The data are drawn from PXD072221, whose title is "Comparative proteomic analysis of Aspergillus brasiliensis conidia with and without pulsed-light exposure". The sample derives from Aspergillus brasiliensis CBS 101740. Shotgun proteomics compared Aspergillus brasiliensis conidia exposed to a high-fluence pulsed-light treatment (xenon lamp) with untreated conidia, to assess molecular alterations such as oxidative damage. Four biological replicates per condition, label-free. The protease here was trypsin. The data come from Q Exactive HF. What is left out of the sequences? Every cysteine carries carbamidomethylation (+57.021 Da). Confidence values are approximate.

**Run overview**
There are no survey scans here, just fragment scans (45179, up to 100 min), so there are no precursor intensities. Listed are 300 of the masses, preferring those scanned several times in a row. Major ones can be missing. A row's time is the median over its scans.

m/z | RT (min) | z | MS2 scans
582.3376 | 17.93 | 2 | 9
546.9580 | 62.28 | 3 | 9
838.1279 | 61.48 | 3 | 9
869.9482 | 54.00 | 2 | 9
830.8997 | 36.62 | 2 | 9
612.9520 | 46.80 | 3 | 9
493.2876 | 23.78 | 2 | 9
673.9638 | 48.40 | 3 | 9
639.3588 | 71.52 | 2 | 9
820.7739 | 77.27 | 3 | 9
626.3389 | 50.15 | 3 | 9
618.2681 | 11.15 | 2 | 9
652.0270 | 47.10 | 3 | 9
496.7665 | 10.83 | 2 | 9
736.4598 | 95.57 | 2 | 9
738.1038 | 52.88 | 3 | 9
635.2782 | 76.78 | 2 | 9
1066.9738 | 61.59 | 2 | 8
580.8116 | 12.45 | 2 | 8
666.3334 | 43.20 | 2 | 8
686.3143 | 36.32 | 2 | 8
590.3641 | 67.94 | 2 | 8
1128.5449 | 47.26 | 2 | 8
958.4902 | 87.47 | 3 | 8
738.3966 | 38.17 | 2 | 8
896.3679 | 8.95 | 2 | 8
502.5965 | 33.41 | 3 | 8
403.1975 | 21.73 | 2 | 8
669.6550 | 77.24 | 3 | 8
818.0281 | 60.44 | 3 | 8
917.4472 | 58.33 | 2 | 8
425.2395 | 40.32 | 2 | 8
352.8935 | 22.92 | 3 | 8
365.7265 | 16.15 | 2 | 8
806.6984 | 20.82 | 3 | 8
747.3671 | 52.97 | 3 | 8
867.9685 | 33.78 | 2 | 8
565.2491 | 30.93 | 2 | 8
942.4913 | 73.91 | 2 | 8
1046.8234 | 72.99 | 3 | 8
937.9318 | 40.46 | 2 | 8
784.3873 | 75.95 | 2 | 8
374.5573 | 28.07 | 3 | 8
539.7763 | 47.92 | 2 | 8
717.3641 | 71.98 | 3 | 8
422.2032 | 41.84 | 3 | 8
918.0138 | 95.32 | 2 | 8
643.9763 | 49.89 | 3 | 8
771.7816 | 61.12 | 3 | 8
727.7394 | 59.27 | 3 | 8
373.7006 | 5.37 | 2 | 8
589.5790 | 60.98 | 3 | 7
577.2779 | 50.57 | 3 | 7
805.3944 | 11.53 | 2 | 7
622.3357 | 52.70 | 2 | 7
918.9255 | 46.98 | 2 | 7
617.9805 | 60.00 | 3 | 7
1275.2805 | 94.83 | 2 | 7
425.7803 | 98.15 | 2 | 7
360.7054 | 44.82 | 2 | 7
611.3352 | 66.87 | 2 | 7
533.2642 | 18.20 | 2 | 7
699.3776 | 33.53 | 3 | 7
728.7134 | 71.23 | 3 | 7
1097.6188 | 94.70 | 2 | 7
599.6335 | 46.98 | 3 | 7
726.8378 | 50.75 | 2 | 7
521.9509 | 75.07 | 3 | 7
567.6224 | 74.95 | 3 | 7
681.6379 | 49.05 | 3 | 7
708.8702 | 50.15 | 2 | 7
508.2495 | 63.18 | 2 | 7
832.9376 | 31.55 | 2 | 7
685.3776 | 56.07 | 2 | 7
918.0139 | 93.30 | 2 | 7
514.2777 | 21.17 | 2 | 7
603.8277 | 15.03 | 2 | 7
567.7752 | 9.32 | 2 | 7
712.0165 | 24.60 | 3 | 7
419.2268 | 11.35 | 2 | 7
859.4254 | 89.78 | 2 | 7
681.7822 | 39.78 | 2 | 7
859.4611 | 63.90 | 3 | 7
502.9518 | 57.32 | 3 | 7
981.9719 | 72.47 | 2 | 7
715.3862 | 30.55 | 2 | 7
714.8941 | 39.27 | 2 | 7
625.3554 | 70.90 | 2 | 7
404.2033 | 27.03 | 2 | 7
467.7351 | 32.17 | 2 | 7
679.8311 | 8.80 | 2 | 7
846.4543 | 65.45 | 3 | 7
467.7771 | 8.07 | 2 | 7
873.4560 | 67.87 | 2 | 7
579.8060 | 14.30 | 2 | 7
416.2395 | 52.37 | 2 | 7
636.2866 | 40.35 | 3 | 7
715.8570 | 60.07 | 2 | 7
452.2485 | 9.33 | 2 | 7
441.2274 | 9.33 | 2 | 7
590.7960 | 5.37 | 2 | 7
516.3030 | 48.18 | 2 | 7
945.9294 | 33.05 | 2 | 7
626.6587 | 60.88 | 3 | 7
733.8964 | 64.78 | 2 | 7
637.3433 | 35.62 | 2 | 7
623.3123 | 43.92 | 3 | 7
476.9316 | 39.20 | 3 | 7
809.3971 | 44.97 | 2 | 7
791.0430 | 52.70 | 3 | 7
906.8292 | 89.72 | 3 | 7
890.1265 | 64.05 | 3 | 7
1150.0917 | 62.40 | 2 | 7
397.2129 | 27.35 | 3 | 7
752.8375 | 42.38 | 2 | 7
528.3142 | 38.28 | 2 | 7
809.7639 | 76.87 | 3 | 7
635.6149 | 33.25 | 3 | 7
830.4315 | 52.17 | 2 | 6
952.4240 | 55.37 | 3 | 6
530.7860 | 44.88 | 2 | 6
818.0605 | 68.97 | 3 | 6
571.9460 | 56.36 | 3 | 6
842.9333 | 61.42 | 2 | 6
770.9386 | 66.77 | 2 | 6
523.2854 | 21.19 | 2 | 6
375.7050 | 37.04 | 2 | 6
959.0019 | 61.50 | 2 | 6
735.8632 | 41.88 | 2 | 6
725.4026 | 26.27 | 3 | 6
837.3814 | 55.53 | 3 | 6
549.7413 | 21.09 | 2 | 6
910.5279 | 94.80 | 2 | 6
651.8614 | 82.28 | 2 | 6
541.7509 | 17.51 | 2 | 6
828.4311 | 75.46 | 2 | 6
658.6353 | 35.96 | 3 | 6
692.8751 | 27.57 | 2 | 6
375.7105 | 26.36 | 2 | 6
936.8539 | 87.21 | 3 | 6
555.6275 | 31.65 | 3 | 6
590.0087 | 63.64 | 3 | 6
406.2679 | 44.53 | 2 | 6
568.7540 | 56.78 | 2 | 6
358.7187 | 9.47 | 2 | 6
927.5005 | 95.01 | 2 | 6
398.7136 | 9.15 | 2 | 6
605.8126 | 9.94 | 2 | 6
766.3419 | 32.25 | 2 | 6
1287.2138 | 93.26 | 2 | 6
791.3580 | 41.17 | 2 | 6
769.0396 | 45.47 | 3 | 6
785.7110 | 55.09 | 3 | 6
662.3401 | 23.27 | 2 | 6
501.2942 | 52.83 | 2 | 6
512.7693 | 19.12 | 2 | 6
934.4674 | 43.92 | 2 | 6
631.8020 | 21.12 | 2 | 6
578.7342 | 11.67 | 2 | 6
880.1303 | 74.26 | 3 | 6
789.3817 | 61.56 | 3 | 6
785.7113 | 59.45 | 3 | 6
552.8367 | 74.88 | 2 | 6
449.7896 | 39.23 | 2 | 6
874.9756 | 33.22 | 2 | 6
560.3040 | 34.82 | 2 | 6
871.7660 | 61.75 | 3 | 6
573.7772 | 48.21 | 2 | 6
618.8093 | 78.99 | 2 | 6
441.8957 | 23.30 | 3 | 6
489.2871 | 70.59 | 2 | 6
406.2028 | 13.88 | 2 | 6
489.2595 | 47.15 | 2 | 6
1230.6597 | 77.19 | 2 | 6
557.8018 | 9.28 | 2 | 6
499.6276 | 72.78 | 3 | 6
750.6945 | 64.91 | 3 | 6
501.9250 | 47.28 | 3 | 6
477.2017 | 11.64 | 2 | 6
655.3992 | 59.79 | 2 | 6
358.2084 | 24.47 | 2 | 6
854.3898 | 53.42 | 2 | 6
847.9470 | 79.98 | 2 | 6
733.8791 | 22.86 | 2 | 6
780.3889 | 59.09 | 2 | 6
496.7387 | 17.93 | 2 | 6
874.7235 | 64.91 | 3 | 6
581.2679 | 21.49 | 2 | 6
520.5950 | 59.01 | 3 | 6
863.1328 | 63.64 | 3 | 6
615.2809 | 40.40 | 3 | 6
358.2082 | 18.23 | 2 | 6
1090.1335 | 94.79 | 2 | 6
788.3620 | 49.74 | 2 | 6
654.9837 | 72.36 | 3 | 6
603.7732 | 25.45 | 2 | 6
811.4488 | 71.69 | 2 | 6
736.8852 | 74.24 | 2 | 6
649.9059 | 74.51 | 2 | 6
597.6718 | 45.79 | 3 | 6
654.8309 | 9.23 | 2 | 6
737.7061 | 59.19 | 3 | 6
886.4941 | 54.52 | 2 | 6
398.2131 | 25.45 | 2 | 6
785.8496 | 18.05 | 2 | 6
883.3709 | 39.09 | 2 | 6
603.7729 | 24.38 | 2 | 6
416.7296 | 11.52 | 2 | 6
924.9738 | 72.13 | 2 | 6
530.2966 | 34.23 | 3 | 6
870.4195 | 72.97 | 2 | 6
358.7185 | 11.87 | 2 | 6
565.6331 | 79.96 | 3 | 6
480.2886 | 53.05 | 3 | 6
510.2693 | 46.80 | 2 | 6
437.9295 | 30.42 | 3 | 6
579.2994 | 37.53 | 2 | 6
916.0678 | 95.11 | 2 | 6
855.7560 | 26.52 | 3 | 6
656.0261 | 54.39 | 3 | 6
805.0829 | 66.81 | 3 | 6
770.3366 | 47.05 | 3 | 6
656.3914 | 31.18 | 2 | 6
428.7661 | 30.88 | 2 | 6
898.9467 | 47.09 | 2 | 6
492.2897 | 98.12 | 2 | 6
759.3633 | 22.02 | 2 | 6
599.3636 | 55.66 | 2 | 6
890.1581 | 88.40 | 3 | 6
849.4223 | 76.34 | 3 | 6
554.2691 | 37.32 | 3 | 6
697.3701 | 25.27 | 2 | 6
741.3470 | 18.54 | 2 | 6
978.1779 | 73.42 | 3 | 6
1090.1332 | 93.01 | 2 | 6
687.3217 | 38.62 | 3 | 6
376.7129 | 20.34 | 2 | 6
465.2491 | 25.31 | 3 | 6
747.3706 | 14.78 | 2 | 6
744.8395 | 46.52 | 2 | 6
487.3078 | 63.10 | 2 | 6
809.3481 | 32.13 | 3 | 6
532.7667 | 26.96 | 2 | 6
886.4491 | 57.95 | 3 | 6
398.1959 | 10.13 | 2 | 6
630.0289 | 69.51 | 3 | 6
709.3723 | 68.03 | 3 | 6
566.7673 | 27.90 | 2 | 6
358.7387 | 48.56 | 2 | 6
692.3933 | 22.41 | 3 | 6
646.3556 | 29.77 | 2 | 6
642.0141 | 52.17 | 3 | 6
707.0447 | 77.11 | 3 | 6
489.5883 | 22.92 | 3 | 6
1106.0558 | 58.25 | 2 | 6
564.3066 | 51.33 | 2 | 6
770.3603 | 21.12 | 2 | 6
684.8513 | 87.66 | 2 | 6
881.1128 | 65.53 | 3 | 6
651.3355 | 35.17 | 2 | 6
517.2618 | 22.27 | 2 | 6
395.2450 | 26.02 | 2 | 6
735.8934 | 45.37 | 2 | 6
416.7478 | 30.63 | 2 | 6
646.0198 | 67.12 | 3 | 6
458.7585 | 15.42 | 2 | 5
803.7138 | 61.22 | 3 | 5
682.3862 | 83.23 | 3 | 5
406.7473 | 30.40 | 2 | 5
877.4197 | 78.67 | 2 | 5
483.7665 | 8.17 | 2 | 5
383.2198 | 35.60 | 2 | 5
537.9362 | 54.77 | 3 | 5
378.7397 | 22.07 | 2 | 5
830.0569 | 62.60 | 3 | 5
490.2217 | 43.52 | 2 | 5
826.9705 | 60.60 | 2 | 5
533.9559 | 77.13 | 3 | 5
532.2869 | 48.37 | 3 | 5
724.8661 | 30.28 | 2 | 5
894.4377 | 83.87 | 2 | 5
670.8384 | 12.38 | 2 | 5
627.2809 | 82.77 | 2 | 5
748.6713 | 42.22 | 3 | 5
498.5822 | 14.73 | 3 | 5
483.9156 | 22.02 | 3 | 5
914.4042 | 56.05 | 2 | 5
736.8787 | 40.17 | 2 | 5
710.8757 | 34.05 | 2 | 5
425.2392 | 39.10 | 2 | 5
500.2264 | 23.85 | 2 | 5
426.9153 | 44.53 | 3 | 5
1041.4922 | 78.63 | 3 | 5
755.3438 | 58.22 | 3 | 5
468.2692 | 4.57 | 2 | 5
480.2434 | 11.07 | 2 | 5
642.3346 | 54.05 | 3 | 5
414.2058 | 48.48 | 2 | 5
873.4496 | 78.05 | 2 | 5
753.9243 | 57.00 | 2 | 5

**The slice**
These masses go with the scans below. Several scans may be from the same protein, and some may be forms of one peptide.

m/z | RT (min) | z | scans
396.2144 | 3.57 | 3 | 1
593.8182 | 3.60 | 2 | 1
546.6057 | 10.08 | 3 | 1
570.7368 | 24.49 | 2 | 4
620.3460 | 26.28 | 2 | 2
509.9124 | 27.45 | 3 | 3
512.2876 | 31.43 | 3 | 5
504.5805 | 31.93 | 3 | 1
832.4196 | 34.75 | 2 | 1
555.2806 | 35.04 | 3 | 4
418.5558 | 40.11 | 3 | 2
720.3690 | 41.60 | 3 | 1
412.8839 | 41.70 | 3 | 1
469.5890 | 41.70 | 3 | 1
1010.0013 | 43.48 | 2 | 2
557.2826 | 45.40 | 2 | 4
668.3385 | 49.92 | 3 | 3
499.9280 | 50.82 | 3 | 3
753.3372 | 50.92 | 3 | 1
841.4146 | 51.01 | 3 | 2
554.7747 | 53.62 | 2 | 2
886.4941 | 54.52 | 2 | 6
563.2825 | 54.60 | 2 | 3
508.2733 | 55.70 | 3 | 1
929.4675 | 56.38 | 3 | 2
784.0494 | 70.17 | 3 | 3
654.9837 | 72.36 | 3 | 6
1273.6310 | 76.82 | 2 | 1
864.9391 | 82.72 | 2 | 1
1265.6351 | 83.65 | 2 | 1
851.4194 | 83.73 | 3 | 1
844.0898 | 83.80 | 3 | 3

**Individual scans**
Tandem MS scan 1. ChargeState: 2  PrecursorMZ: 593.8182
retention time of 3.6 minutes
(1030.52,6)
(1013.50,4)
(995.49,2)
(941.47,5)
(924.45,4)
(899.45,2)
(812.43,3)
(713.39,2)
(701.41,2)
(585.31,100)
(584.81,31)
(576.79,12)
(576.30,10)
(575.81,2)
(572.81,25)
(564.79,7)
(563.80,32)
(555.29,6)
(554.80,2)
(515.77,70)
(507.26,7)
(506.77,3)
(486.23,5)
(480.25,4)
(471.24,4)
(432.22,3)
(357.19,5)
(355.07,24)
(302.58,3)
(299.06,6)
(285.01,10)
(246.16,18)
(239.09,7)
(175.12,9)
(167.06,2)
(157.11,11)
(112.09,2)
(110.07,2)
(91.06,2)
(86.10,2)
Matched peaks:
- 175.12: y1
- 246.16: y2
- 432.22: y4
- 701.41: y6
- 480.25: y8++
- 1030.52: y9
- 515.77: y9++
- 357.19: b3
- 486.23: b4
- 812.43: b7
- 941.47: b8
- 471.24: b8++
- 506.77: b9++
- 157.11: y1-H2O
- 1013.50: y9-NH3
- 507.26: y9-NH3++
- 924.45: b8-NH3
- 995.49: b9-NH3
- 584.81: p-H2O++
- 585.31: p-NH3++
- 86.10: imm(L/I)
- 112.09: imm(R-NH3)
Candidate peptides:
  RAEELRGEAR - 99%

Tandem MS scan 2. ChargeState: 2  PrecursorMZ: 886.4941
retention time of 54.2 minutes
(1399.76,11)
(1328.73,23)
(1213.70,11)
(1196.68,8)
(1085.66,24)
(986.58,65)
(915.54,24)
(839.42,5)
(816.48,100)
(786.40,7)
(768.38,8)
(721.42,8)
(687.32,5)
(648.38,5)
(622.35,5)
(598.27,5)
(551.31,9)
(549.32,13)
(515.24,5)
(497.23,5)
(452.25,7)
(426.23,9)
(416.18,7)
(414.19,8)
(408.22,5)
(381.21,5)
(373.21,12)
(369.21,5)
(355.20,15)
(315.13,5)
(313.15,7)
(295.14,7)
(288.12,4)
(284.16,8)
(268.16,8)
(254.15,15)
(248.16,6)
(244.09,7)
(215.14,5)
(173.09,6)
Matched peaks:
- 248.16: y2
- 549.32: y5
- 648.38: y6
- 816.48: y8
- 915.54: y9
- 986.58: y10
- 1085.66: y11
- 1213.70: y12
- 1328.73: y13
- 1399.76: y14
- 373.21: b4
- 687.32: b7
- 786.40: b8
- 1196.68: y12-NH3
- 254.15: b3-H2O
- 355.20: b4-H2O
- 426.23: b5-H2O
- 768.38: b8-H2O
- 839.42: b9-H2O
- 173.09: int(TA)
- 215.14: int(IT)
- 244.09: int(DQ)
- 268.16: int(AVP)
- 288.12: int(TAD)
- 315.13: int(ADQ)
- 369.21: int(PAVT)
- 414.19: int(ADQV)
- 416.18: int(TADQ)
Candidate peptides:
  ASITADQVAVPAVTTVTK - 99%

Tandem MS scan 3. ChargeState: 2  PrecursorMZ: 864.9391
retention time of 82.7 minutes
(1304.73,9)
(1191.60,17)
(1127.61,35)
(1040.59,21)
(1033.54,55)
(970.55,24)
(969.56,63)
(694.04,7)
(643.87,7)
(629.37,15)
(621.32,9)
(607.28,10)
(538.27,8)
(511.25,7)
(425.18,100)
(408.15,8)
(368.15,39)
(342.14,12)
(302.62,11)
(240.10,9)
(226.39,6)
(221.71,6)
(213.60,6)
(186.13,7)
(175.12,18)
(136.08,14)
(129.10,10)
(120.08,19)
Matched peaks:
- 175.12: y1
- 621.32: y4
- 1033.54: y8
- 1191.60: y10
- 240.10: b2
- 368.15: b3
- 425.18: b4
- 538.27: b5
- 1040.59: y9-CH4SO
- 1127.61: y10-CH4SO
- 408.15: b4-NH3
- 607.28: b6-H2O
Candidate peptides:
  (-17.03)-QQQGLSAPTTLM(+15.99)WLR - 99%

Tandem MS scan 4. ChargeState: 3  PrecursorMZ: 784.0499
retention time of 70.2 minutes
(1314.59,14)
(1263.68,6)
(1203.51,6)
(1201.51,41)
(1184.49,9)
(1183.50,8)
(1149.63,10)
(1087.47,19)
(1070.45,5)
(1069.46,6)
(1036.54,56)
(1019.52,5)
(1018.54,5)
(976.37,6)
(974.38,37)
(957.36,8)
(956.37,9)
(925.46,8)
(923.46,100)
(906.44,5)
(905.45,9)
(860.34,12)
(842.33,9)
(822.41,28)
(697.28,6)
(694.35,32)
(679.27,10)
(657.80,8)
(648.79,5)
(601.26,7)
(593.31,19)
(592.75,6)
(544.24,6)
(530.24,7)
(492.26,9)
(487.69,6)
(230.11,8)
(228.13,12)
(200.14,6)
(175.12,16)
Matched peaks:
- 175.12: y1
- 492.26: y4
- 593.31: y5
- 694.35: y6
- 822.41: y7
- 923.46: y8
- 1036.54: y9
- 1149.63: y10
- 1263.68: y11
- 697.28: b6
- 860.34: b7
- 974.38: b8
- 487.69: b8++
- 1087.47: b9
- 544.24: b9++
- 1201.51: b10
- 601.26: b10++
- 1314.59: b11
- 657.80: b11++
- 905.45: y8-H2O
- 906.44: y8-NH3
- 1019.52: y9-NH3
- 679.27: b6-H2O
- 842.33: b7-H2O
- 956.37: b8-H2O
- 957.36: b8-NH3
- 1069.46: b9-H2O
- 1070.45: b9-NH3
- 1183.50: b10-H2O
- 1184.49: b10-NH3
- 592.75: b10-NH3++
- 648.79: b11-H2O++
- 200.14: int(NL-CO)
- 228.13: int(NL)
- 230.11: int(TQ)
Candidate peptides:
  ESLHDDYNLNIITQTTSMVR - 99%

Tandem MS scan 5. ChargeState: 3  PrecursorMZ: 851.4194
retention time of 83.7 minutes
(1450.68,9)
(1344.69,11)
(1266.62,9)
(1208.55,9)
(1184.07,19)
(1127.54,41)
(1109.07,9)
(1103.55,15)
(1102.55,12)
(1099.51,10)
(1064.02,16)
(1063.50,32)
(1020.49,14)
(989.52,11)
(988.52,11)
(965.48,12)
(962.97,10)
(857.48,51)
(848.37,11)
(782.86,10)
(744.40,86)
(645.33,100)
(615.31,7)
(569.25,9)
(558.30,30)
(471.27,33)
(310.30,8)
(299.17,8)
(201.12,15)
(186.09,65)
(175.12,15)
Matched peaks:
- 175.12: y1
- 471.27: y5
- 558.30: y6
- 645.33: y7
- 744.40: y8
- 857.48: y9
- 988.52: y10
- 1102.55: y11
- 1344.69: y13
- 962.97: y18++
- 1063.50: y20++
- 1127.54: y22++
- 1184.07: y23++
- 186.09: b2
- 299.17: b3
- 1208.55: b12
- 1450.68: b14
- 989.52: y10 isotope
- 1103.55: y11 isotope
Candidate peptides:
  GQLGASNTITQDLENMLVSSPAAGR with a sodium ion in place of a proton (+21.982 Da) (unlocalised) - 90%

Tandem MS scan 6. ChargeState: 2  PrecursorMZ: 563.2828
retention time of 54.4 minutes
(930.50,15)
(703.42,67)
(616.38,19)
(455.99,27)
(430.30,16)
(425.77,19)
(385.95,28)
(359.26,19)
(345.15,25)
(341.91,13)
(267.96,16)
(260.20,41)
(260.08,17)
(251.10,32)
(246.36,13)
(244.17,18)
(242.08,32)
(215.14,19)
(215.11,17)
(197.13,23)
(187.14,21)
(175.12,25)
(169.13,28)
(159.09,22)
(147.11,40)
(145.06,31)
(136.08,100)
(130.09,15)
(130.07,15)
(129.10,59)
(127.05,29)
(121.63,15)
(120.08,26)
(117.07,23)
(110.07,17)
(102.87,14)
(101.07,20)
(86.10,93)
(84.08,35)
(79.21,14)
Matched peaks:
- 147.11: y1
- 260.20: y2
- 359.26: y3
- 430.30: y4
- 616.38: y5
- 703.42: y6
- 145.06: b2
- 260.08: b3
- 129.10: y1-H2O
- 130.09: y1-NH3
- 127.05: b2-H2O
- 242.08: b3-H2O
- 117.07: a2
- 251.10: int(YS)
- 345.15: int(SWA)
- 84.08: imm(K-NH3)
- 86.10: imm(L/I)
- 136.08: imm(Y)
- 159.09: imm(W)
Candidate peptides:
  GSDYSWAVLK - 99%

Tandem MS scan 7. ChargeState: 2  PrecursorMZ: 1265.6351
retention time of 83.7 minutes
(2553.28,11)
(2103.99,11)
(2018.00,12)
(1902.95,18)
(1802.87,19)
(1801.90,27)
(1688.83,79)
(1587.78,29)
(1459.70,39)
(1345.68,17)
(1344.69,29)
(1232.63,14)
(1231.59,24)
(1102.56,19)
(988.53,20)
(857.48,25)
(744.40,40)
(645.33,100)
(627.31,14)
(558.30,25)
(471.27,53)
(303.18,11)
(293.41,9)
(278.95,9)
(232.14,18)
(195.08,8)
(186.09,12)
Compared with scan 5, this peptide measures about 21.98 Da lighter. Recurring here: that scan's y5, y6, y7, y8, y9, y10, y11 and y13.
Matched peaks:
- 232.14: y2
- 303.18: y3
- 471.27: y5
- 558.30: y6
- 645.33: y7
- 744.40: y8
- 857.48: y9
- 988.53: y10
- 1102.56: y11
- 1231.59: y12
- 1344.69: y13
- 1459.70: y14
- 1587.78: y15
- 1688.83: y16
- 1801.90: y17
- 1902.95: y18
- 2103.99: y20
- 186.09: b2
- 627.31: y7-H2O
Candidate peptides:
  GQLGASNTITQDLENMLVSSPAAGR - 99%

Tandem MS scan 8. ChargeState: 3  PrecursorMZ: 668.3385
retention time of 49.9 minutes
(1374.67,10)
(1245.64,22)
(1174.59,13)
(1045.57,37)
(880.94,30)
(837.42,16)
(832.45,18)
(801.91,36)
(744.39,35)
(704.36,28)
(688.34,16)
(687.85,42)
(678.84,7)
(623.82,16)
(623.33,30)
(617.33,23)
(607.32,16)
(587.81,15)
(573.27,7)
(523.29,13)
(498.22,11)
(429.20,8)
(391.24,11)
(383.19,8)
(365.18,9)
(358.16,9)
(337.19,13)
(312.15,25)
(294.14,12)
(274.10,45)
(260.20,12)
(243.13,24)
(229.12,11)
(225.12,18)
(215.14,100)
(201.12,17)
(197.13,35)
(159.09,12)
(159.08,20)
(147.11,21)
Matched peaks:
- 147.11: y1
- 260.20: y2
- 391.24: y3
- 617.33: y5
- 704.36: y6
- 832.45: y7
- 1045.57: y10
- 523.29: y10++
- 1174.59: y11
- 587.81: y11++
- 1245.64: y12
- 623.33: y12++
- 1374.67: y13
- 687.85: y13++
- 744.39: y14++
- 801.91: y15++
- 837.42: y16++
- 880.94: y17++
- 243.13: b2
- 678.84: y13-H2O++
- 225.12: b2-H2O
- 312.15: b3-H2O
- 383.19: b4-H2O
- 498.22: b5-H2O
- 215.14: a2
- 159.08: int(SA)
- 201.12: int(LS)
- 229.12: int(DL)
- 274.10: int(SAD)
- 358.16: int(DLE)
- 429.20: int(ADLE)
Candidate peptides:
  ELSADLEAEGGVKSPEMLK - 99%

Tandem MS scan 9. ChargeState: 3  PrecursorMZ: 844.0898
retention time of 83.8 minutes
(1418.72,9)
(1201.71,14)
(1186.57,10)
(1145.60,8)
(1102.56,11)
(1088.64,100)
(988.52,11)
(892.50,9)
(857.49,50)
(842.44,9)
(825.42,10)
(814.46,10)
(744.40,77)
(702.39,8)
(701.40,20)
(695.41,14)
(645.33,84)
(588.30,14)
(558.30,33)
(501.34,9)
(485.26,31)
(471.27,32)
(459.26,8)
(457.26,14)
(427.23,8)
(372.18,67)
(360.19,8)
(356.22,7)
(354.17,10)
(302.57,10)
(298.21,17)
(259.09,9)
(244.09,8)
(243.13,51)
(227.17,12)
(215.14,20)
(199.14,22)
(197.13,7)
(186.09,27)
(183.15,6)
Same neutral mass as scan 7, at another charge and at about the same time. The peaks in common include scan 7's b2, y5, y6, y7, y8, y9, y10 and y11.
Matched peaks:
- 471.27: y5
- 558.30: y6
- 645.33: y7
- 744.40: y8
- 857.49: y9
- 988.52: y10
- 1102.56: y11
- 186.09: b2
- 427.23: b5
- 842.44: b9
- 1186.57: b12
- 197.13: int(TI-H2O)
- 215.14: int(TI)
- 243.13: int(LE)
- 244.09: int(QD)
Candidate peptides:
  GQLGASNTITQDLENMLVSSPAAGR - 90%

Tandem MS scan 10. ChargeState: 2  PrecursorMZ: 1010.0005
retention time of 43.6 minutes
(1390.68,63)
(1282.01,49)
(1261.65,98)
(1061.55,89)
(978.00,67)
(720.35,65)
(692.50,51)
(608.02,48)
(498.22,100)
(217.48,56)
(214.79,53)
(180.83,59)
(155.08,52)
Against scan 8, this peptide measures about 15.99 Da heavier. Shifted by that mass: scan 8's y6 to 720.35, y10 to 1061.55, y12 to 1261.65, y13 to 1390.68.
Matched peaks:
- 720.35: y6
- 1061.55: y10
- 1261.65: y12
- 1390.68: y13
- 498.22: b5-H2O
- 978.00: p-CH4SO++
Candidate peptides:
  ELSADLEAEGGVKSPEM(+15.99)LK - 60%
  anything else - 40%

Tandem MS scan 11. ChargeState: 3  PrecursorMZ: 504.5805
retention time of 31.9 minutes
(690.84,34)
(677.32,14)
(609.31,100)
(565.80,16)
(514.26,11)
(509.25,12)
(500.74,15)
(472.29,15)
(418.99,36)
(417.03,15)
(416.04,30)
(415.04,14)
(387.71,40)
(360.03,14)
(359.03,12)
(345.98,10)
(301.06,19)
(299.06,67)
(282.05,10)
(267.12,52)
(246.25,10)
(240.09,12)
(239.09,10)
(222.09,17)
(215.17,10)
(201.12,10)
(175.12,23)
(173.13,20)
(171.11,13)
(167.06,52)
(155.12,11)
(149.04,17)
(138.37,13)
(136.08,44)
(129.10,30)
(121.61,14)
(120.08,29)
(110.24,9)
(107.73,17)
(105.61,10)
Matched peaks:
- 175.12: y1
- 387.71: y6++
- 509.25: y8++
- 565.80: y9++
- 609.31: y10++
- 690.84: y11++
- 500.74: y8-NH3++
- 267.12: a2
- 136.08: imm(Y)
Candidate peptides:
  MYSLQDNIESRR - 99%

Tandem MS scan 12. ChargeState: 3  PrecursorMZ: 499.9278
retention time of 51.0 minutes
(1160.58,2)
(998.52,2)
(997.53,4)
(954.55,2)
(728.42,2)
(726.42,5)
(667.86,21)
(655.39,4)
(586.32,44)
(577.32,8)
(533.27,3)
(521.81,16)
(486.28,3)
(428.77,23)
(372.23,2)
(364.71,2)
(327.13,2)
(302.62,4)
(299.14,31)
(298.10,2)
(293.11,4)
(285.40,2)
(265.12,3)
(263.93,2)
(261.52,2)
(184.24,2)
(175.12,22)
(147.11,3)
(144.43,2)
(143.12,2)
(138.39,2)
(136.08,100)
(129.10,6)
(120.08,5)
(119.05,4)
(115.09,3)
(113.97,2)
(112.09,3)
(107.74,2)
Matched peaks:
- 175.12: y1
- 372.23: y6++
- 428.77: y7++
- 486.28: y8++
- 521.81: y9++
- 586.32: y10++
- 667.86: y11++
- 327.13: b2
- 726.42: y6-NH3
- 577.32: y10-H2O++
- 299.14: a2
- 265.12: int(YE-CO)
- 293.11: int(YE)
- 112.09: imm(R-NH3)
- 136.08: imm(Y)
Candidate peptides:
  YYEADLALRLDR - 99%

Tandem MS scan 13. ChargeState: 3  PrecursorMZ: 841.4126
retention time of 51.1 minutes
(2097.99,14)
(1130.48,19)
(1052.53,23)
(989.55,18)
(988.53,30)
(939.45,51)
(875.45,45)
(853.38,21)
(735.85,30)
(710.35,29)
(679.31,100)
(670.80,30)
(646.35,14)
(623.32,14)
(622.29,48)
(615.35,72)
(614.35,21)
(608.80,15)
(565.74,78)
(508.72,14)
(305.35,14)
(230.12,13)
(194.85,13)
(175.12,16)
Matched peaks:
- 175.12: y1
- 710.35: y6
- 939.45: y8
- 1052.53: y9
- 623.32: b5
- 853.38: b7
- 508.72: b8++
- 1130.48: b9
- 565.74: b9++
- 622.29: b10++
- 679.31: b11++
- 735.85: b12++
- 646.35: y6-CH4SO
- 875.45: y8-CH4SO
- 988.53: y9-CH4SO
- 670.80: b11-NH3++
Candidate peptides:
  RESLHDDYNLNIITQTTSM(+15.99)VR - 99%

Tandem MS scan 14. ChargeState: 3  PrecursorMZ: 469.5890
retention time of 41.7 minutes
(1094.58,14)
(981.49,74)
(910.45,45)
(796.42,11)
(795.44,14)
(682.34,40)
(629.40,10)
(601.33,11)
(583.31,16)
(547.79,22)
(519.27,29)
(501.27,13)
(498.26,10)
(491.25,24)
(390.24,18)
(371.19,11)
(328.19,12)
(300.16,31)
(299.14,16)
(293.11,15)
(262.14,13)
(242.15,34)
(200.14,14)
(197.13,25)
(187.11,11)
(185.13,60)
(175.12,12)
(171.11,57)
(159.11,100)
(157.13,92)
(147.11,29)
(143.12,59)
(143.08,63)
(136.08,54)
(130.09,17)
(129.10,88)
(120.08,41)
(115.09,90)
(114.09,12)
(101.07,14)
Matched peaks:
- 147.11: y1
- 262.14: y2
- 390.24: y3
- 519.27: y4
- 682.34: y5
- 910.45: y7
- 981.49: y8
- 491.25: y8++
- 1094.58: y9
- 547.79: y9++
- 583.31: y10++
- 143.08: b2
- 242.15: b3
- 129.10: y1-H2O
- 130.09: y1-NH3
- 187.11: y3-NH3++
- 501.27: y4-H2O
- 115.09: a2
- 143.12: int(AV-CO)
- 157.13: int(AL-CO)
- 171.11: int(AV)
- 185.13: int(AL)
- 293.11: int(YE)
- 300.16: int(LAD)
- 371.19: int(ALAD)
- 136.08: imm(Y)
Candidate peptides:
  AAVALADLYEKDK - 99%

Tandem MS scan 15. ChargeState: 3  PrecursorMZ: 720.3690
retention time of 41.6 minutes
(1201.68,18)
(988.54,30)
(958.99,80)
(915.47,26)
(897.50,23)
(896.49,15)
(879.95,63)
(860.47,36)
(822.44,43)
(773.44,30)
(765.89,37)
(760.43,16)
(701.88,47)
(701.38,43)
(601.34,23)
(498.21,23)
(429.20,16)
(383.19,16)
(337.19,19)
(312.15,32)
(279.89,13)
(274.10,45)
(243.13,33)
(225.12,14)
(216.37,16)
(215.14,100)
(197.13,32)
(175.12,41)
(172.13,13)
Relative to scan 8, the neutral mass is about 156.09 Da heavier. Recurring here: that scan's b2. Shifted by that mass, divided by the ion's charge: that scan's y5 to 773.44 (y6 here), y6 to 860.47 (y7 here), y10 to 1201.68 (y11 here), y10++ to 601.34 (y11++ here), y12++ to 701.38 (y13++ here).
Matched peaks:
- 175.12: y1
- 773.44: y6
- 860.47: y7
- 1201.68: y11
- 601.34: y11++
- 701.38: y13++
- 765.89: y14++
- 822.44: y15++
- 879.95: y16++
- 915.47: y17++
- 958.99: y18++
- 243.13: b2
- 225.12: b2-H2O
- 312.15: b3-H2O
- 383.19: b4-H2O
- 498.21: b5-H2O
- 215.14: a2
- 274.10: int(SAD)
- 429.20: int(ADLE)
- 701.88: y13++ isotope
Candidate peptides:
  ELSADLEAEGGVKSPEMLKR - 99%

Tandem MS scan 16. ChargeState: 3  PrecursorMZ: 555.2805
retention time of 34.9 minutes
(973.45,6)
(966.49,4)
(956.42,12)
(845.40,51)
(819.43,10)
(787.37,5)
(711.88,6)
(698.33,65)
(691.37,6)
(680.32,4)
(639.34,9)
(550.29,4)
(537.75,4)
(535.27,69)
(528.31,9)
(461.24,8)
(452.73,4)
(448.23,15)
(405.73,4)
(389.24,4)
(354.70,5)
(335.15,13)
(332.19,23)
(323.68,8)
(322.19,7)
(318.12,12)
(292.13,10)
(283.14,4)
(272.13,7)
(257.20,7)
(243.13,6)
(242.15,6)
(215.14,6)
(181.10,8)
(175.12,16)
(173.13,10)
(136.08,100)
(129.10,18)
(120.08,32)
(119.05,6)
Matched peaks:
- 175.12: y1
- 335.15: y2
- 448.23: y3
- 535.27: y4
- 698.33: y5
- 845.40: y6
- 973.45: y7
- 257.20: b2
- 129.10: b2++
- 528.31: b5
- 691.37: b6
- 819.43: b7
- 318.12: y2-NH3
- 680.32: y5-H2O
- 956.42: y7-NH3
- 272.13: int(DGV)
- 292.13: int(YQ)
- 120.08: imm(F)
- 136.08: imm(Y)
Candidate peptides:
  KKDGVYQFYSLCR - 99%

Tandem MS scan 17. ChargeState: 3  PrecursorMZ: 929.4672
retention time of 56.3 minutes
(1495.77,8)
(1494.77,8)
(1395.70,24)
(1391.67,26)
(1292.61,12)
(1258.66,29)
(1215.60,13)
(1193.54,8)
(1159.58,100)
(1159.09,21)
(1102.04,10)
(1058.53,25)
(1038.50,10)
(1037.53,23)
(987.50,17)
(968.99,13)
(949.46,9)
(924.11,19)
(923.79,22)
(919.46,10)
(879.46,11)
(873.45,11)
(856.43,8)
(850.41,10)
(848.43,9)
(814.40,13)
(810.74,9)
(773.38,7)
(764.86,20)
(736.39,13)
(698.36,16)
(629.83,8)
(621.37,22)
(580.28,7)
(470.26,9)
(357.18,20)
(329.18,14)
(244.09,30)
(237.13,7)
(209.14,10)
Matched peaks:
- 621.37: y5
- 736.39: y6
- 873.45: y7
- 987.50: y8
- 1058.53: y9
- 1159.58: y10
- 1258.66: y11
- 629.83: y11++
- 1395.70: y12
- 698.36: y12++
- 1494.77: y13
- 919.46: y16++
- 968.99: y17++
- 1037.53: y18++
- 1102.04: y19++
- 1215.60: y21++
- 848.43: y22+++
- 244.09: b3
- 357.18: b4
- 470.26: b5
- 850.41: b8
- 949.46: b9
- 1193.54: b11
- 1292.61: b12
- 1391.67: b13
- 764.86: b14++
- 814.40: b15++
- 856.43: y7-NH3
- 329.18: a4
- 923.79: p-NH3+++
- 209.14: int(HV-CO)
- 237.13: int(HV)
- 1495.77: y13 isotope
Candidate peptides:
  GADLLNEHVDEVVHVTANHDALVYR - 99%

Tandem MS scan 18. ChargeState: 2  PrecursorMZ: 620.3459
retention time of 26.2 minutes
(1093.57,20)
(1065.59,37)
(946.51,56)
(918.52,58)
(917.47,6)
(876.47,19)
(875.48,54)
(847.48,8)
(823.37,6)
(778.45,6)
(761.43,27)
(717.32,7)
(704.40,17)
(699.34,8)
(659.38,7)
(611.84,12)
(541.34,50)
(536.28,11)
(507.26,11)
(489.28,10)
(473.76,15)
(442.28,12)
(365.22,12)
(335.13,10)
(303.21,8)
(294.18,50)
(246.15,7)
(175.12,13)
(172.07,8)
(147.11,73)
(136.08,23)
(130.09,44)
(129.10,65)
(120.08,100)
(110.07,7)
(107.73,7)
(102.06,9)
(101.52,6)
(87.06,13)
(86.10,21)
Matched peaks:
- 147.11: y1
- 294.18: y2
- 365.22: y3
- 536.28: y5
- 699.34: y6
- 442.28: b4
- 541.34: b5
- 704.40: b6
- 761.43: b7
- 875.48: b8
- 946.51: b9
- 473.76: b9++
- 1093.57: b10
- 129.10: y1-H2O
- 130.09: y1-NH3
- 847.48: a8
- 918.52: a9
- 1065.59: a10
- 611.84: p-NH3++
- 172.07: int(GN)
- 335.13: int(YGN)
- 86.10: imm(L/I)
- 87.06: imm(N)
- 120.08: imm(F)
- 136.08: imm(Y)
Candidate peptides:
  RATIVYGNAFK - 99%

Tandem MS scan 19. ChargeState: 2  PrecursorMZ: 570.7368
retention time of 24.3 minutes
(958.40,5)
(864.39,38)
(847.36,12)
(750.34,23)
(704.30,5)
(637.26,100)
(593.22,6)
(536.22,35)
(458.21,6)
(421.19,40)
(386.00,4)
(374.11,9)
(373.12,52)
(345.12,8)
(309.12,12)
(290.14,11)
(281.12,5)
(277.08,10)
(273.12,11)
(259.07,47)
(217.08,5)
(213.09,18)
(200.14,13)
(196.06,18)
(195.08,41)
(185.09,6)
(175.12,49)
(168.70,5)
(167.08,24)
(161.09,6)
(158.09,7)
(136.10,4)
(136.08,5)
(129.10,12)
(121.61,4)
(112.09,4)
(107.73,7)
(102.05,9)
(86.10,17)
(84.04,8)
Matched peaks:
- 175.12: y1
- 290.14: y2
- 421.19: y3
- 536.22: y4
- 637.26: y5
- 750.34: y6
- 864.39: y7
- 277.08: b2
- 158.09: y1-NH3
- 273.12: y2-NH3
- 847.36: y7-NH3
- 213.09: b2-CH4SO
- 259.07: b2-H2O
- 373.12: b3-H2O
- 102.05: a1
- 217.08: int(TD)
- 84.04: imm(E-H2O)
- 86.10: imm(L/I)
Candidate peptides:
  EM(+15.99)NLTDMDR - 99%

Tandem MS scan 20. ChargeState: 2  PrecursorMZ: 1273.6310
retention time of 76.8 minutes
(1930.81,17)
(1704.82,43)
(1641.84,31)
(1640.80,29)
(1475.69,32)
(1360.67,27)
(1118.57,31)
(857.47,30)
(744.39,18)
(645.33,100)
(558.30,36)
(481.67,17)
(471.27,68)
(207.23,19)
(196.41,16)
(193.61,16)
Compared with scan 7, this peptide measures about 15.99 Da heavier. Shared peaks include scan 7's y5, y6, y7, y8 and y9. Moved by the same mass: that scan's y11 to 1118.57, y13 to 1360.67, y16 to 1704.82.
Matched peaks:
- 471.27: y5
- 558.30: y6
- 645.33: y7
- 744.39: y8
- 857.47: y9
- 1118.57: y11
- 1360.67: y13
- 1704.82: y16
Candidate peptides:
  GQLGASNTITQDLENM(+15.99)LVSSPAAGR - 90%

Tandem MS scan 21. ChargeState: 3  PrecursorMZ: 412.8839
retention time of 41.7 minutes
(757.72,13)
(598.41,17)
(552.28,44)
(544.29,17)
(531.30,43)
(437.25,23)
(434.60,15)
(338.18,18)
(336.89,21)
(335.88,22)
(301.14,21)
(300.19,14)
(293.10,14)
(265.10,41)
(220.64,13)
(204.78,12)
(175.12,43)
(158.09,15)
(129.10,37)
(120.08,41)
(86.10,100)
Matched peaks:
- 175.12: y1
- 338.18: y2
- 437.25: y3
- 552.28: y4
- 158.09: b2++
- 86.10: imm(L/I)
Candidate peptides:
  KWDAALDVYR - 99%

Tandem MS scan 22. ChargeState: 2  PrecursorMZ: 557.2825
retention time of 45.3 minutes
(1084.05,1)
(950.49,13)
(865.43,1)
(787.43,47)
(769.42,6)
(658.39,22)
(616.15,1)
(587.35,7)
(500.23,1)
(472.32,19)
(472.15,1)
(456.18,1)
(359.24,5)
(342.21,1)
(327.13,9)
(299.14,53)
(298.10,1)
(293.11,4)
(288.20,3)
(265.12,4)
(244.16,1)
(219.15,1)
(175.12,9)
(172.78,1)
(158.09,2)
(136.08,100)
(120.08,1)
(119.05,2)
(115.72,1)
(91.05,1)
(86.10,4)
Matched peaks:
- 175.12: y1
- 288.20: y2
- 359.24: y3
- 472.32: y4
- 587.35: y5
- 658.39: y6
- 787.43: y7
- 950.49: y8
- 327.13: b2
- 456.18: b3
- 158.09: y1-NH3
- 342.21: y3-NH3
- 769.42: y7-H2O
- 299.14: a2
- 265.12: int(YE-CO)
- 293.11: int(YE)
- 86.10: imm(L/I)
- 136.08: imm(Y)
Candidate peptides:
  YYEADLALR - 99%

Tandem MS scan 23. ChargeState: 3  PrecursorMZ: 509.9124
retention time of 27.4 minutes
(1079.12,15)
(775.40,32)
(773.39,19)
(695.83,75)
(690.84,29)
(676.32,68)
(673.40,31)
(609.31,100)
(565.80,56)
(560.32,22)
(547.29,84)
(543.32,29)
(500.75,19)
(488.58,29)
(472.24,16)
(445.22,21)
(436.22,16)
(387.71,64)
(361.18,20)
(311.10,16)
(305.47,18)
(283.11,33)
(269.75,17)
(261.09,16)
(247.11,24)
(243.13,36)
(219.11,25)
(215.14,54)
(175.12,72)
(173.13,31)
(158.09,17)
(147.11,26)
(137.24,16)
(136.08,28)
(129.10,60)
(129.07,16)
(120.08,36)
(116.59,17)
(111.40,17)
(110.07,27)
Relative to scan 11, this peptide measures about 16.00 Da heavier. Shared peaks include that scan's y1, y6++, y9++, y10++ and y11++.
Matched peaks:
- 175.12: y1
- 547.29: y4
- 387.71: y6++
- 445.22: y7++
- 565.80: y9++
- 609.31: y10++
- 690.84: y11++
- 311.10: b2
- 158.09: y1-NH3
- 436.22: y7-H2O++
- 500.75: y8-NH3++
- 247.11: b2-CH4SO
- 283.11: a2
- 488.58: p-CH4SO+++
- 215.14: int(IE-CO)
- 243.13: int(IE)
- 136.08: imm(Y)
Candidate peptides:
  M(+15.99)YSLQDNIESRR - 99%

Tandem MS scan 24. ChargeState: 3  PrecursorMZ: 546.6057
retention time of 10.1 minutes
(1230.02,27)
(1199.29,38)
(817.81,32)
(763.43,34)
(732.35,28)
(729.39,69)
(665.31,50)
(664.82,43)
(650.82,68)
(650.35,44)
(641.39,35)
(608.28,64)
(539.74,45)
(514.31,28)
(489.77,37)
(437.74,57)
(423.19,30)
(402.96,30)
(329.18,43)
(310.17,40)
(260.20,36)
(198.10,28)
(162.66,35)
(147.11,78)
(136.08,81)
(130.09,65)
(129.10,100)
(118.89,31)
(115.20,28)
Matched peaks:
- 147.11: y1
- 310.17: y2
- 539.74: b9++
- 608.28: b10++
- 664.82: b11++
- 129.10: y1-H2O
- 130.09: y1-NH3
- 732.35: y12-H2O++
- 136.08: imm(Y)
Candidate peptides:
  RAEAEDSYRHIYK - 90%

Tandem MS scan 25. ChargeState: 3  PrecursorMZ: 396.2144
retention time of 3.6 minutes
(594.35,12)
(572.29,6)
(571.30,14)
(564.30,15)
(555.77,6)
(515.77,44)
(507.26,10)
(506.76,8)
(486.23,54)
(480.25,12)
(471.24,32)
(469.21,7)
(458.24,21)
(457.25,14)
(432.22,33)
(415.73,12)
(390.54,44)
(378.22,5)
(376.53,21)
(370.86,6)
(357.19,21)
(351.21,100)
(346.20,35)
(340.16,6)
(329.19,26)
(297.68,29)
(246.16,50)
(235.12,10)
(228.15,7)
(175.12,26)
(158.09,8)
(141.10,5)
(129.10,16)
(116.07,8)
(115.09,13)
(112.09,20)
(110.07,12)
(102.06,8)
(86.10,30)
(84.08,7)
Same neutral mass as scan 1, in a different charge state and at about the same time. The peaks in common include scan 1's b4, b8++, b9++, y1, y2, y4, y8++ and y9++.
Matched peaks:
- 175.12: y1
- 246.16: y2
- 432.22: y4
- 351.21: y6++
- 415.73: y7++
- 480.25: y8++
- 515.77: y9++
- 228.15: b2
- 357.19: b3
- 486.23: b4
- 378.22: b6++
- 471.24: b8++
- 506.76: b9++
- 158.09: y1-NH3
- 571.30: y5-NH3
- 340.16: b3-NH3
- 469.21: b4-NH3
- 329.19: a3
- 458.24: a4
- 390.54: p-NH3+++
- 86.10: imm(L/I)
- 102.06: imm(E)
- 112.09: imm(R-NH3)
- 507.26: b9++ isotope
Candidate peptides:
  RAEELRGEAR - 99%

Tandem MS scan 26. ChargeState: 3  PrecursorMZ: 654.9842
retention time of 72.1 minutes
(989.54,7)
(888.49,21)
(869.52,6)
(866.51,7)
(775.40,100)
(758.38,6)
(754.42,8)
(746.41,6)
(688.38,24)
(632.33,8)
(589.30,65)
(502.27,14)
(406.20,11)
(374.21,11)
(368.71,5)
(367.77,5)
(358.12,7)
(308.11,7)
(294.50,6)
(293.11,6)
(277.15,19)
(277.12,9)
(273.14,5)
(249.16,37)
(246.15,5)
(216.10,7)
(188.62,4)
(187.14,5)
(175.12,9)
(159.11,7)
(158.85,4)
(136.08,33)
Matched peaks:
- 175.12: y1
- 246.15: y2
- 374.21: y3
- 502.27: y4
- 589.30: y5
- 688.38: y6
- 775.40: y7
- 888.49: y8
- 989.54: y9
- 277.15: b2
- 406.20: b3
- 758.38: y7-NH3
- 249.16: a2
- 216.10: int(NT)
- 277.12: int(EF)
- 293.11: int(YE)
- 308.11: int(FC)
- 136.08: imm(Y)
Candidate peptides:
  LYEFFCNTLSVSQQAR - 99%

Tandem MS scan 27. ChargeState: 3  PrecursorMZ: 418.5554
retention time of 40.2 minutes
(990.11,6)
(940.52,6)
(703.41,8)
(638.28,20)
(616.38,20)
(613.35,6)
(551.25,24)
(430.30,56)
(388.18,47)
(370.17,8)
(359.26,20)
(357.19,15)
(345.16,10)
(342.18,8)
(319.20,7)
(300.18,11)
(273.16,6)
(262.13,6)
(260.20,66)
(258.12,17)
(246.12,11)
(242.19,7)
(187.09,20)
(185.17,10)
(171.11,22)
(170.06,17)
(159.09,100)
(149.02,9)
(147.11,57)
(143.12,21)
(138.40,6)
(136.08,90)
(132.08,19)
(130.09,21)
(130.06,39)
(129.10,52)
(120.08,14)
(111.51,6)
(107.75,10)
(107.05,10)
Relative to scan 6, this peptide measures about 128.09 Da heavier. The peaks in common include that scan's y1, y2, y3, y4, y5 and y6. Moved by the same mass: that scan's b2 to 273.16 (b3 here), b3 to 388.18 (b4 here).
Matched peaks:
- 147.11: y1
- 260.20: y2
- 359.26: y3
- 430.30: y4
- 616.38: y5
- 703.41: y6
- 273.16: b3
- 388.18: b4
- 551.25: b5
- 638.28: b6
- 129.10: y1-H2O
- 130.09: y1-NH3
- 242.19: y2-H2O
- 300.18: y5-NH3++
- 370.17: b4-H2O
- 143.12: int(AV-CO)
- 171.11: int(AV)
- 258.12: int(WA)
- 345.16: int(SWA)
- 357.19: int(WAV)
- 136.08: imm(Y)
- 159.09: imm(W)
Candidate peptides:
  KGSDYSWAVLK - 99%

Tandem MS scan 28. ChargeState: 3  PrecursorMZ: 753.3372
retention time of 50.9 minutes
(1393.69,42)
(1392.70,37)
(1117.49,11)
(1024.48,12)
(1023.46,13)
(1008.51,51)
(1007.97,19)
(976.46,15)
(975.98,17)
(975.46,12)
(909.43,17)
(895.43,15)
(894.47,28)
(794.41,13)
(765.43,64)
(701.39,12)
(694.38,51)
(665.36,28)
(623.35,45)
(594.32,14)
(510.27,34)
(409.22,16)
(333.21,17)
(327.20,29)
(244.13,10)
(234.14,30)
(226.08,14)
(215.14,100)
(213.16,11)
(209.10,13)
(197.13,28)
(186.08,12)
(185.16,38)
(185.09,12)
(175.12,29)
Matched peaks:
- 234.14: y2
- 333.21: y3
- 594.32: y5
- 665.36: y6
- 794.41: y7
- 909.43: y8
- 1023.46: y9
- 213.16: b2
- 327.20: b3
- 185.16: a2
Candidate peptides:
  LVNMYQENDQNDEAFNVSK - 99%
Probable second peptide in the scan: EIGSSM(+15.99)DKPSSINEAAITSFR [z=3] - y1 175.12, y3 409.22, y4 510.27, y5 623.35, y6 694.38, y7 765.43, y8 894.47, y9 1008.51, y13 1392.70

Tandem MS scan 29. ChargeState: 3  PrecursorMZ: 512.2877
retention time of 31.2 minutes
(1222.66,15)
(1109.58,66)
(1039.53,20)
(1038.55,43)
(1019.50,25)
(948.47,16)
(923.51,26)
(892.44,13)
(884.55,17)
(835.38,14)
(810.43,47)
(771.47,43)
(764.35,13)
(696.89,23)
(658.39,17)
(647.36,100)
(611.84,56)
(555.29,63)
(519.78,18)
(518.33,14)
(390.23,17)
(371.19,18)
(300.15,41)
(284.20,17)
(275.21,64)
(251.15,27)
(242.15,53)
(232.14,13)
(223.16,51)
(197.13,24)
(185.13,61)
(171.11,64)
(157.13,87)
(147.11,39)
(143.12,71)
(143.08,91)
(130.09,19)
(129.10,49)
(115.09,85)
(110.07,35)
Against scan 14, this peptide measures about 128.10 Da heavier. Shared peaks include that scan's b2, b3 and y1. Moved by the same mass: that scan's y2 to 390.23 (y3 here), y3 to 518.33 (y4 here), y5 to 810.43 (y6 here), y7 to 1038.55 (y8 here), y8 to 1109.58 (y9 here).
Matched peaks:
- 147.11: y1
- 275.21: y2
- 390.23: y3
- 518.33: y4
- 810.43: y6
- 923.51: y7
- 1038.55: y8
- 519.78: y8++
- 1109.58: y9
- 555.29: y9++
- 1222.66: y10
- 611.84: y10++
- 647.36: y11++
- 696.89: y12++
- 143.08: b2
- 242.15: b3
- 129.10: y1-H2O
- 130.09: y1-NH3
- 115.09: a2
- 143.12: int(AV-CO)
- 157.13: int(AL-CO)
- 171.11: int(AV)
- 185.13: int(AL)
- 284.20: int(VAL)
- 300.15: int(LAD)
- 371.19: int(ALAD)
Candidate peptides:
  AAVALADLYEKDKK - 99%

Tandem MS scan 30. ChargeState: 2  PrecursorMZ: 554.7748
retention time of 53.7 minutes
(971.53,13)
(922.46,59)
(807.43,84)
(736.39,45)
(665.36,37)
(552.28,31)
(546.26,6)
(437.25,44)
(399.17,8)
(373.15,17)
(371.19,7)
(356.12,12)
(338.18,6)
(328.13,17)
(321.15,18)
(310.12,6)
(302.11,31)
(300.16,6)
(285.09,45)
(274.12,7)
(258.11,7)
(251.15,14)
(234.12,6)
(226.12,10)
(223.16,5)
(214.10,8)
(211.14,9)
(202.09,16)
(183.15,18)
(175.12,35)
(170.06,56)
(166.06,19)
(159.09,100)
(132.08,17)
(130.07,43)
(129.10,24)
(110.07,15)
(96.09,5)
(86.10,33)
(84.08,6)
Relative to scan 21, this peptide measures about 128.09 Da lighter. The peaks in common include scan 21's y1, y2, y3 and y4.
Matched peaks:
- 175.12: y1
- 338.18: y2
- 437.25: y3
- 552.28: y4
- 665.36: y5
- 736.39: y6
- 807.43: y7
- 922.46: y8
- 302.11: b2
- 373.15: b3
- 321.15: y2-NH3
- 274.12: a2
- 546.26: p-NH3++
- 258.11: int(DAA)
- 300.16: int(ALD)
- 371.19: int(DAAL)
- 86.10: imm(L/I)
- 159.09: imm(W)
Candidate peptides:
  WDAALDVYR - 99%

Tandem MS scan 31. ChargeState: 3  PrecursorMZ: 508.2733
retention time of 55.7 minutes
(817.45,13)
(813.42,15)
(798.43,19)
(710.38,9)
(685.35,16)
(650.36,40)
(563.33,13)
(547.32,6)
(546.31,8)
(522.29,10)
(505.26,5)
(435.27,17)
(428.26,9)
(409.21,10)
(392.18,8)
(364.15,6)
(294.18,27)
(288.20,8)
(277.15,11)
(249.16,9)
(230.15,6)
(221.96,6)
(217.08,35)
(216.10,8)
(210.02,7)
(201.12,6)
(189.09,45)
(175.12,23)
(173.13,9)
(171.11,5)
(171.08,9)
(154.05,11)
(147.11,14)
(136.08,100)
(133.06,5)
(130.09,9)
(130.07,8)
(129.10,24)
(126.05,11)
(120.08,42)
Matched peaks:
- 175.12: y1
- 288.20: y2
- 435.27: y3
- 563.33: y4
- 650.36: y5
- 813.42: y6
- 230.15: b2
- 547.32: b5
- 710.38: b6
- 546.31: y4-NH3
- 171.11: int(VA)
- 216.10: int(SQ)
- 120.08: imm(F)
- 136.08: imm(Y)
Candidate peptides:
  TKVAFYYSQFLR - 99%

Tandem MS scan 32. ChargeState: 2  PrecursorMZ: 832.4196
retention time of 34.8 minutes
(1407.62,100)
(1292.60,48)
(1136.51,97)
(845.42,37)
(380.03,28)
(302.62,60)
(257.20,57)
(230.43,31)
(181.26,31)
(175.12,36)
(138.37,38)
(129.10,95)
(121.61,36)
Matched peaks:
- 175.12: y1
- 1136.51: y8
- 1292.60: y10
- 1407.62: y11
- 257.20: b2
Candidate peptides:
  KKDGVYQFYSLCR - 90%

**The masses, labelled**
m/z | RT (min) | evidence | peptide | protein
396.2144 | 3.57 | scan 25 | RAEELRGEAR | Nephrocystin 3-like N-terminal domain-containing protein (A0A1L9U5M6)
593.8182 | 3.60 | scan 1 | RAEELRGEAR | Nephrocystin 3-like N-terminal domain-containing protein (A0A1L9U5M6)
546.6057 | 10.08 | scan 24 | RAEAEDSYRHIYK | Nephrocystin 3-like N-terminal domain-containing protein (A0A1L9U5M6)
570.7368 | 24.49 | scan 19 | EM(+15.99)NLTDMDR | Nephrocystin 3-like N-terminal domain-containing protein (A0A1L9U5M6)
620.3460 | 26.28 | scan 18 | RATIVYGNAFK | Nephrocystin 3-like N-terminal domain-containing protein (A0A1L9U5M6)
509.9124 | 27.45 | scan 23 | M(+15.99)YSLQDNIESRR | Nephrocystin 3-like N-terminal domain-containing protein (A0A1L9U5M6)
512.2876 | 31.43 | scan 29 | AAVALADLYEKDKK | Nephrocystin 3-like N-terminal domain-containing protein (A0A1L9U5M6)
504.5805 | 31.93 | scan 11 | MYSLQDNIESRR | Nephrocystin 3-like N-terminal domain-containing protein (A0A1L9U5M6)
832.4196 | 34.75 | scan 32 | KKDGVYQFYSLCR | Nephrocystin 3-like N-terminal domain-containing protein (A0A1L9U5M6)
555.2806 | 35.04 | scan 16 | KKDGVYQFYSLCR | Nephrocystin 3-like N-terminal domain-containing protein (A0A1L9U5M6)
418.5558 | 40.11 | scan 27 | KGSDYSWAVLK | Nephrocystin 3-like N-terminal domain-containing protein (A0A1L9U5M6)
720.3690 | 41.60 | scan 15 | ELSADLEAEGGVKSPEMLKR | Nephrocystin 3-like N-terminal domain-containing protein (A0A1L9U5M6)
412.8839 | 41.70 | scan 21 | KWDAALDVYR | Nephrocystin 3-like N-terminal domain-containing protein (A0A1L9U5M6)
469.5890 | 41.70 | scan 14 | AAVALADLYEKDK | Nephrocystin 3-like N-terminal domain-containing protein (A0A1L9U5M6)
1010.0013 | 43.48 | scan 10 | ELSADLEAEGGVKSPEM(+15.99)LK (uncertain) | Nephrocystin 3-like N-terminal domain-containing protein (A0A1L9U5M6), if the peptide is right
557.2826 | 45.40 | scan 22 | YYEADLALR | Nephrocystin 3-like N-terminal domain-containing protein (A0A1L9U5M6)
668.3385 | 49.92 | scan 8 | ELSADLEAEGGVKSPEMLK | Nephrocystin 3-like N-terminal domain-containing protein (A0A1L9U5M6)
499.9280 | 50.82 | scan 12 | YYEADLALRLDR | Nephrocystin 3-like N-terminal domain-containing protein (A0A1L9U5M6)
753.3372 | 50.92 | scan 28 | LVNMYQENDQNDEAFNVSK | Nephrocystin 3-like N-terminal domain-containing protein (A0A1L9U5M6)
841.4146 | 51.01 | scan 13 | RESLHDDYNLNIITQTTSM(+15.99)VR | Nephrocystin 3-like N-terminal domain-containing protein (A0A1L9U5M6)
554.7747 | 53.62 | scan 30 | WDAALDVYR | Nephrocystin 3-like N-terminal domain-containing protein (A0A1L9U5M6)
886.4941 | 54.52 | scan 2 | ASITADQVAVPAVTTVTK | Nephrocystin 3-like N-terminal domain-containing protein (A0A1L9U5M6)
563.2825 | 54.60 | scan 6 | GSDYSWAVLK | Nephrocystin 3-like N-terminal domain-containing protein (A0A1L9U5M6)
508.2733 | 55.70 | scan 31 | TKVAFYYSQFLR | Nephrocystin 3-like N-terminal domain-containing protein (A0A1L9U5M6)
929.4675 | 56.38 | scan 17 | GADLLNEHVDEVVHVTANHDALVYR | Nephrocystin 3-like N-terminal domain-containing protein (A0A1L9U5M6)
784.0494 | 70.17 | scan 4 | ESLHDDYNLNIITQTTSMVR | Nephrocystin 3-like N-terminal domain-containing protein (A0A1L9U5M6)
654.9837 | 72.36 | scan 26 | LYEFFCNTLSVSQQAR | Nephrocystin 3-like N-terminal domain-containing protein (A0A1L9U5M6)
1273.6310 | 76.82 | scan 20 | GQLGASNTITQDLENM(+15.99)LVSSPAAGR | Nephrocystin 3-like N-terminal domain-containing protein (A0A1L9U5M6)
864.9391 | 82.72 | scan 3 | (-17.03)-QQQGLSAPTTLM(+15.99)WLR | Nephrocystin 3-like N-terminal domain-containing protein (A0A1L9U5M6)
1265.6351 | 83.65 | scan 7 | GQLGASNTITQDLENMLVSSPAAGR | Nephrocystin 3-like N-terminal domain-containing protein (A0A1L9U5M6)
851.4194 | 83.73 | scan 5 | GQLGASNTITQDLENMLVSSPAAGR with a sodium ion in place of a proton (+21.982 Da) (unlocalised) | Nephrocystin 3-like N-terminal domain-containing protein (A0A1L9U5M6)
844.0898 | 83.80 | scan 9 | GQLGASNTITQDLENMLVSSPAAGR | Nephrocystin 3-like N-terminal domain-containing protein (A0A1L9U5M6)

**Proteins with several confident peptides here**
- Scans 1, 2, 3, 4, 5, 6, 7, 8, 9, 11, 12, 13, 14, 15, 16, 17, 18, 19, 20, 21, 22, 23, 24, 25, 26, 27, 28, 29, 30, 31 and 32: 25 peptides of Nephrocystin 3-like N-terminal domain-containing protein (ASPBRDRAFT_162737, A0A1L9U5M6). These scans cover residues 780-804, 840-858, 963-974, 988-1025, 1121-1131, 1173-1201, 1243-1267, 1282-1304, 1459-1473, 1478-1489, 1491-1515 and 1633-1682 of its 2001 residues. Scan 10 may belong here too.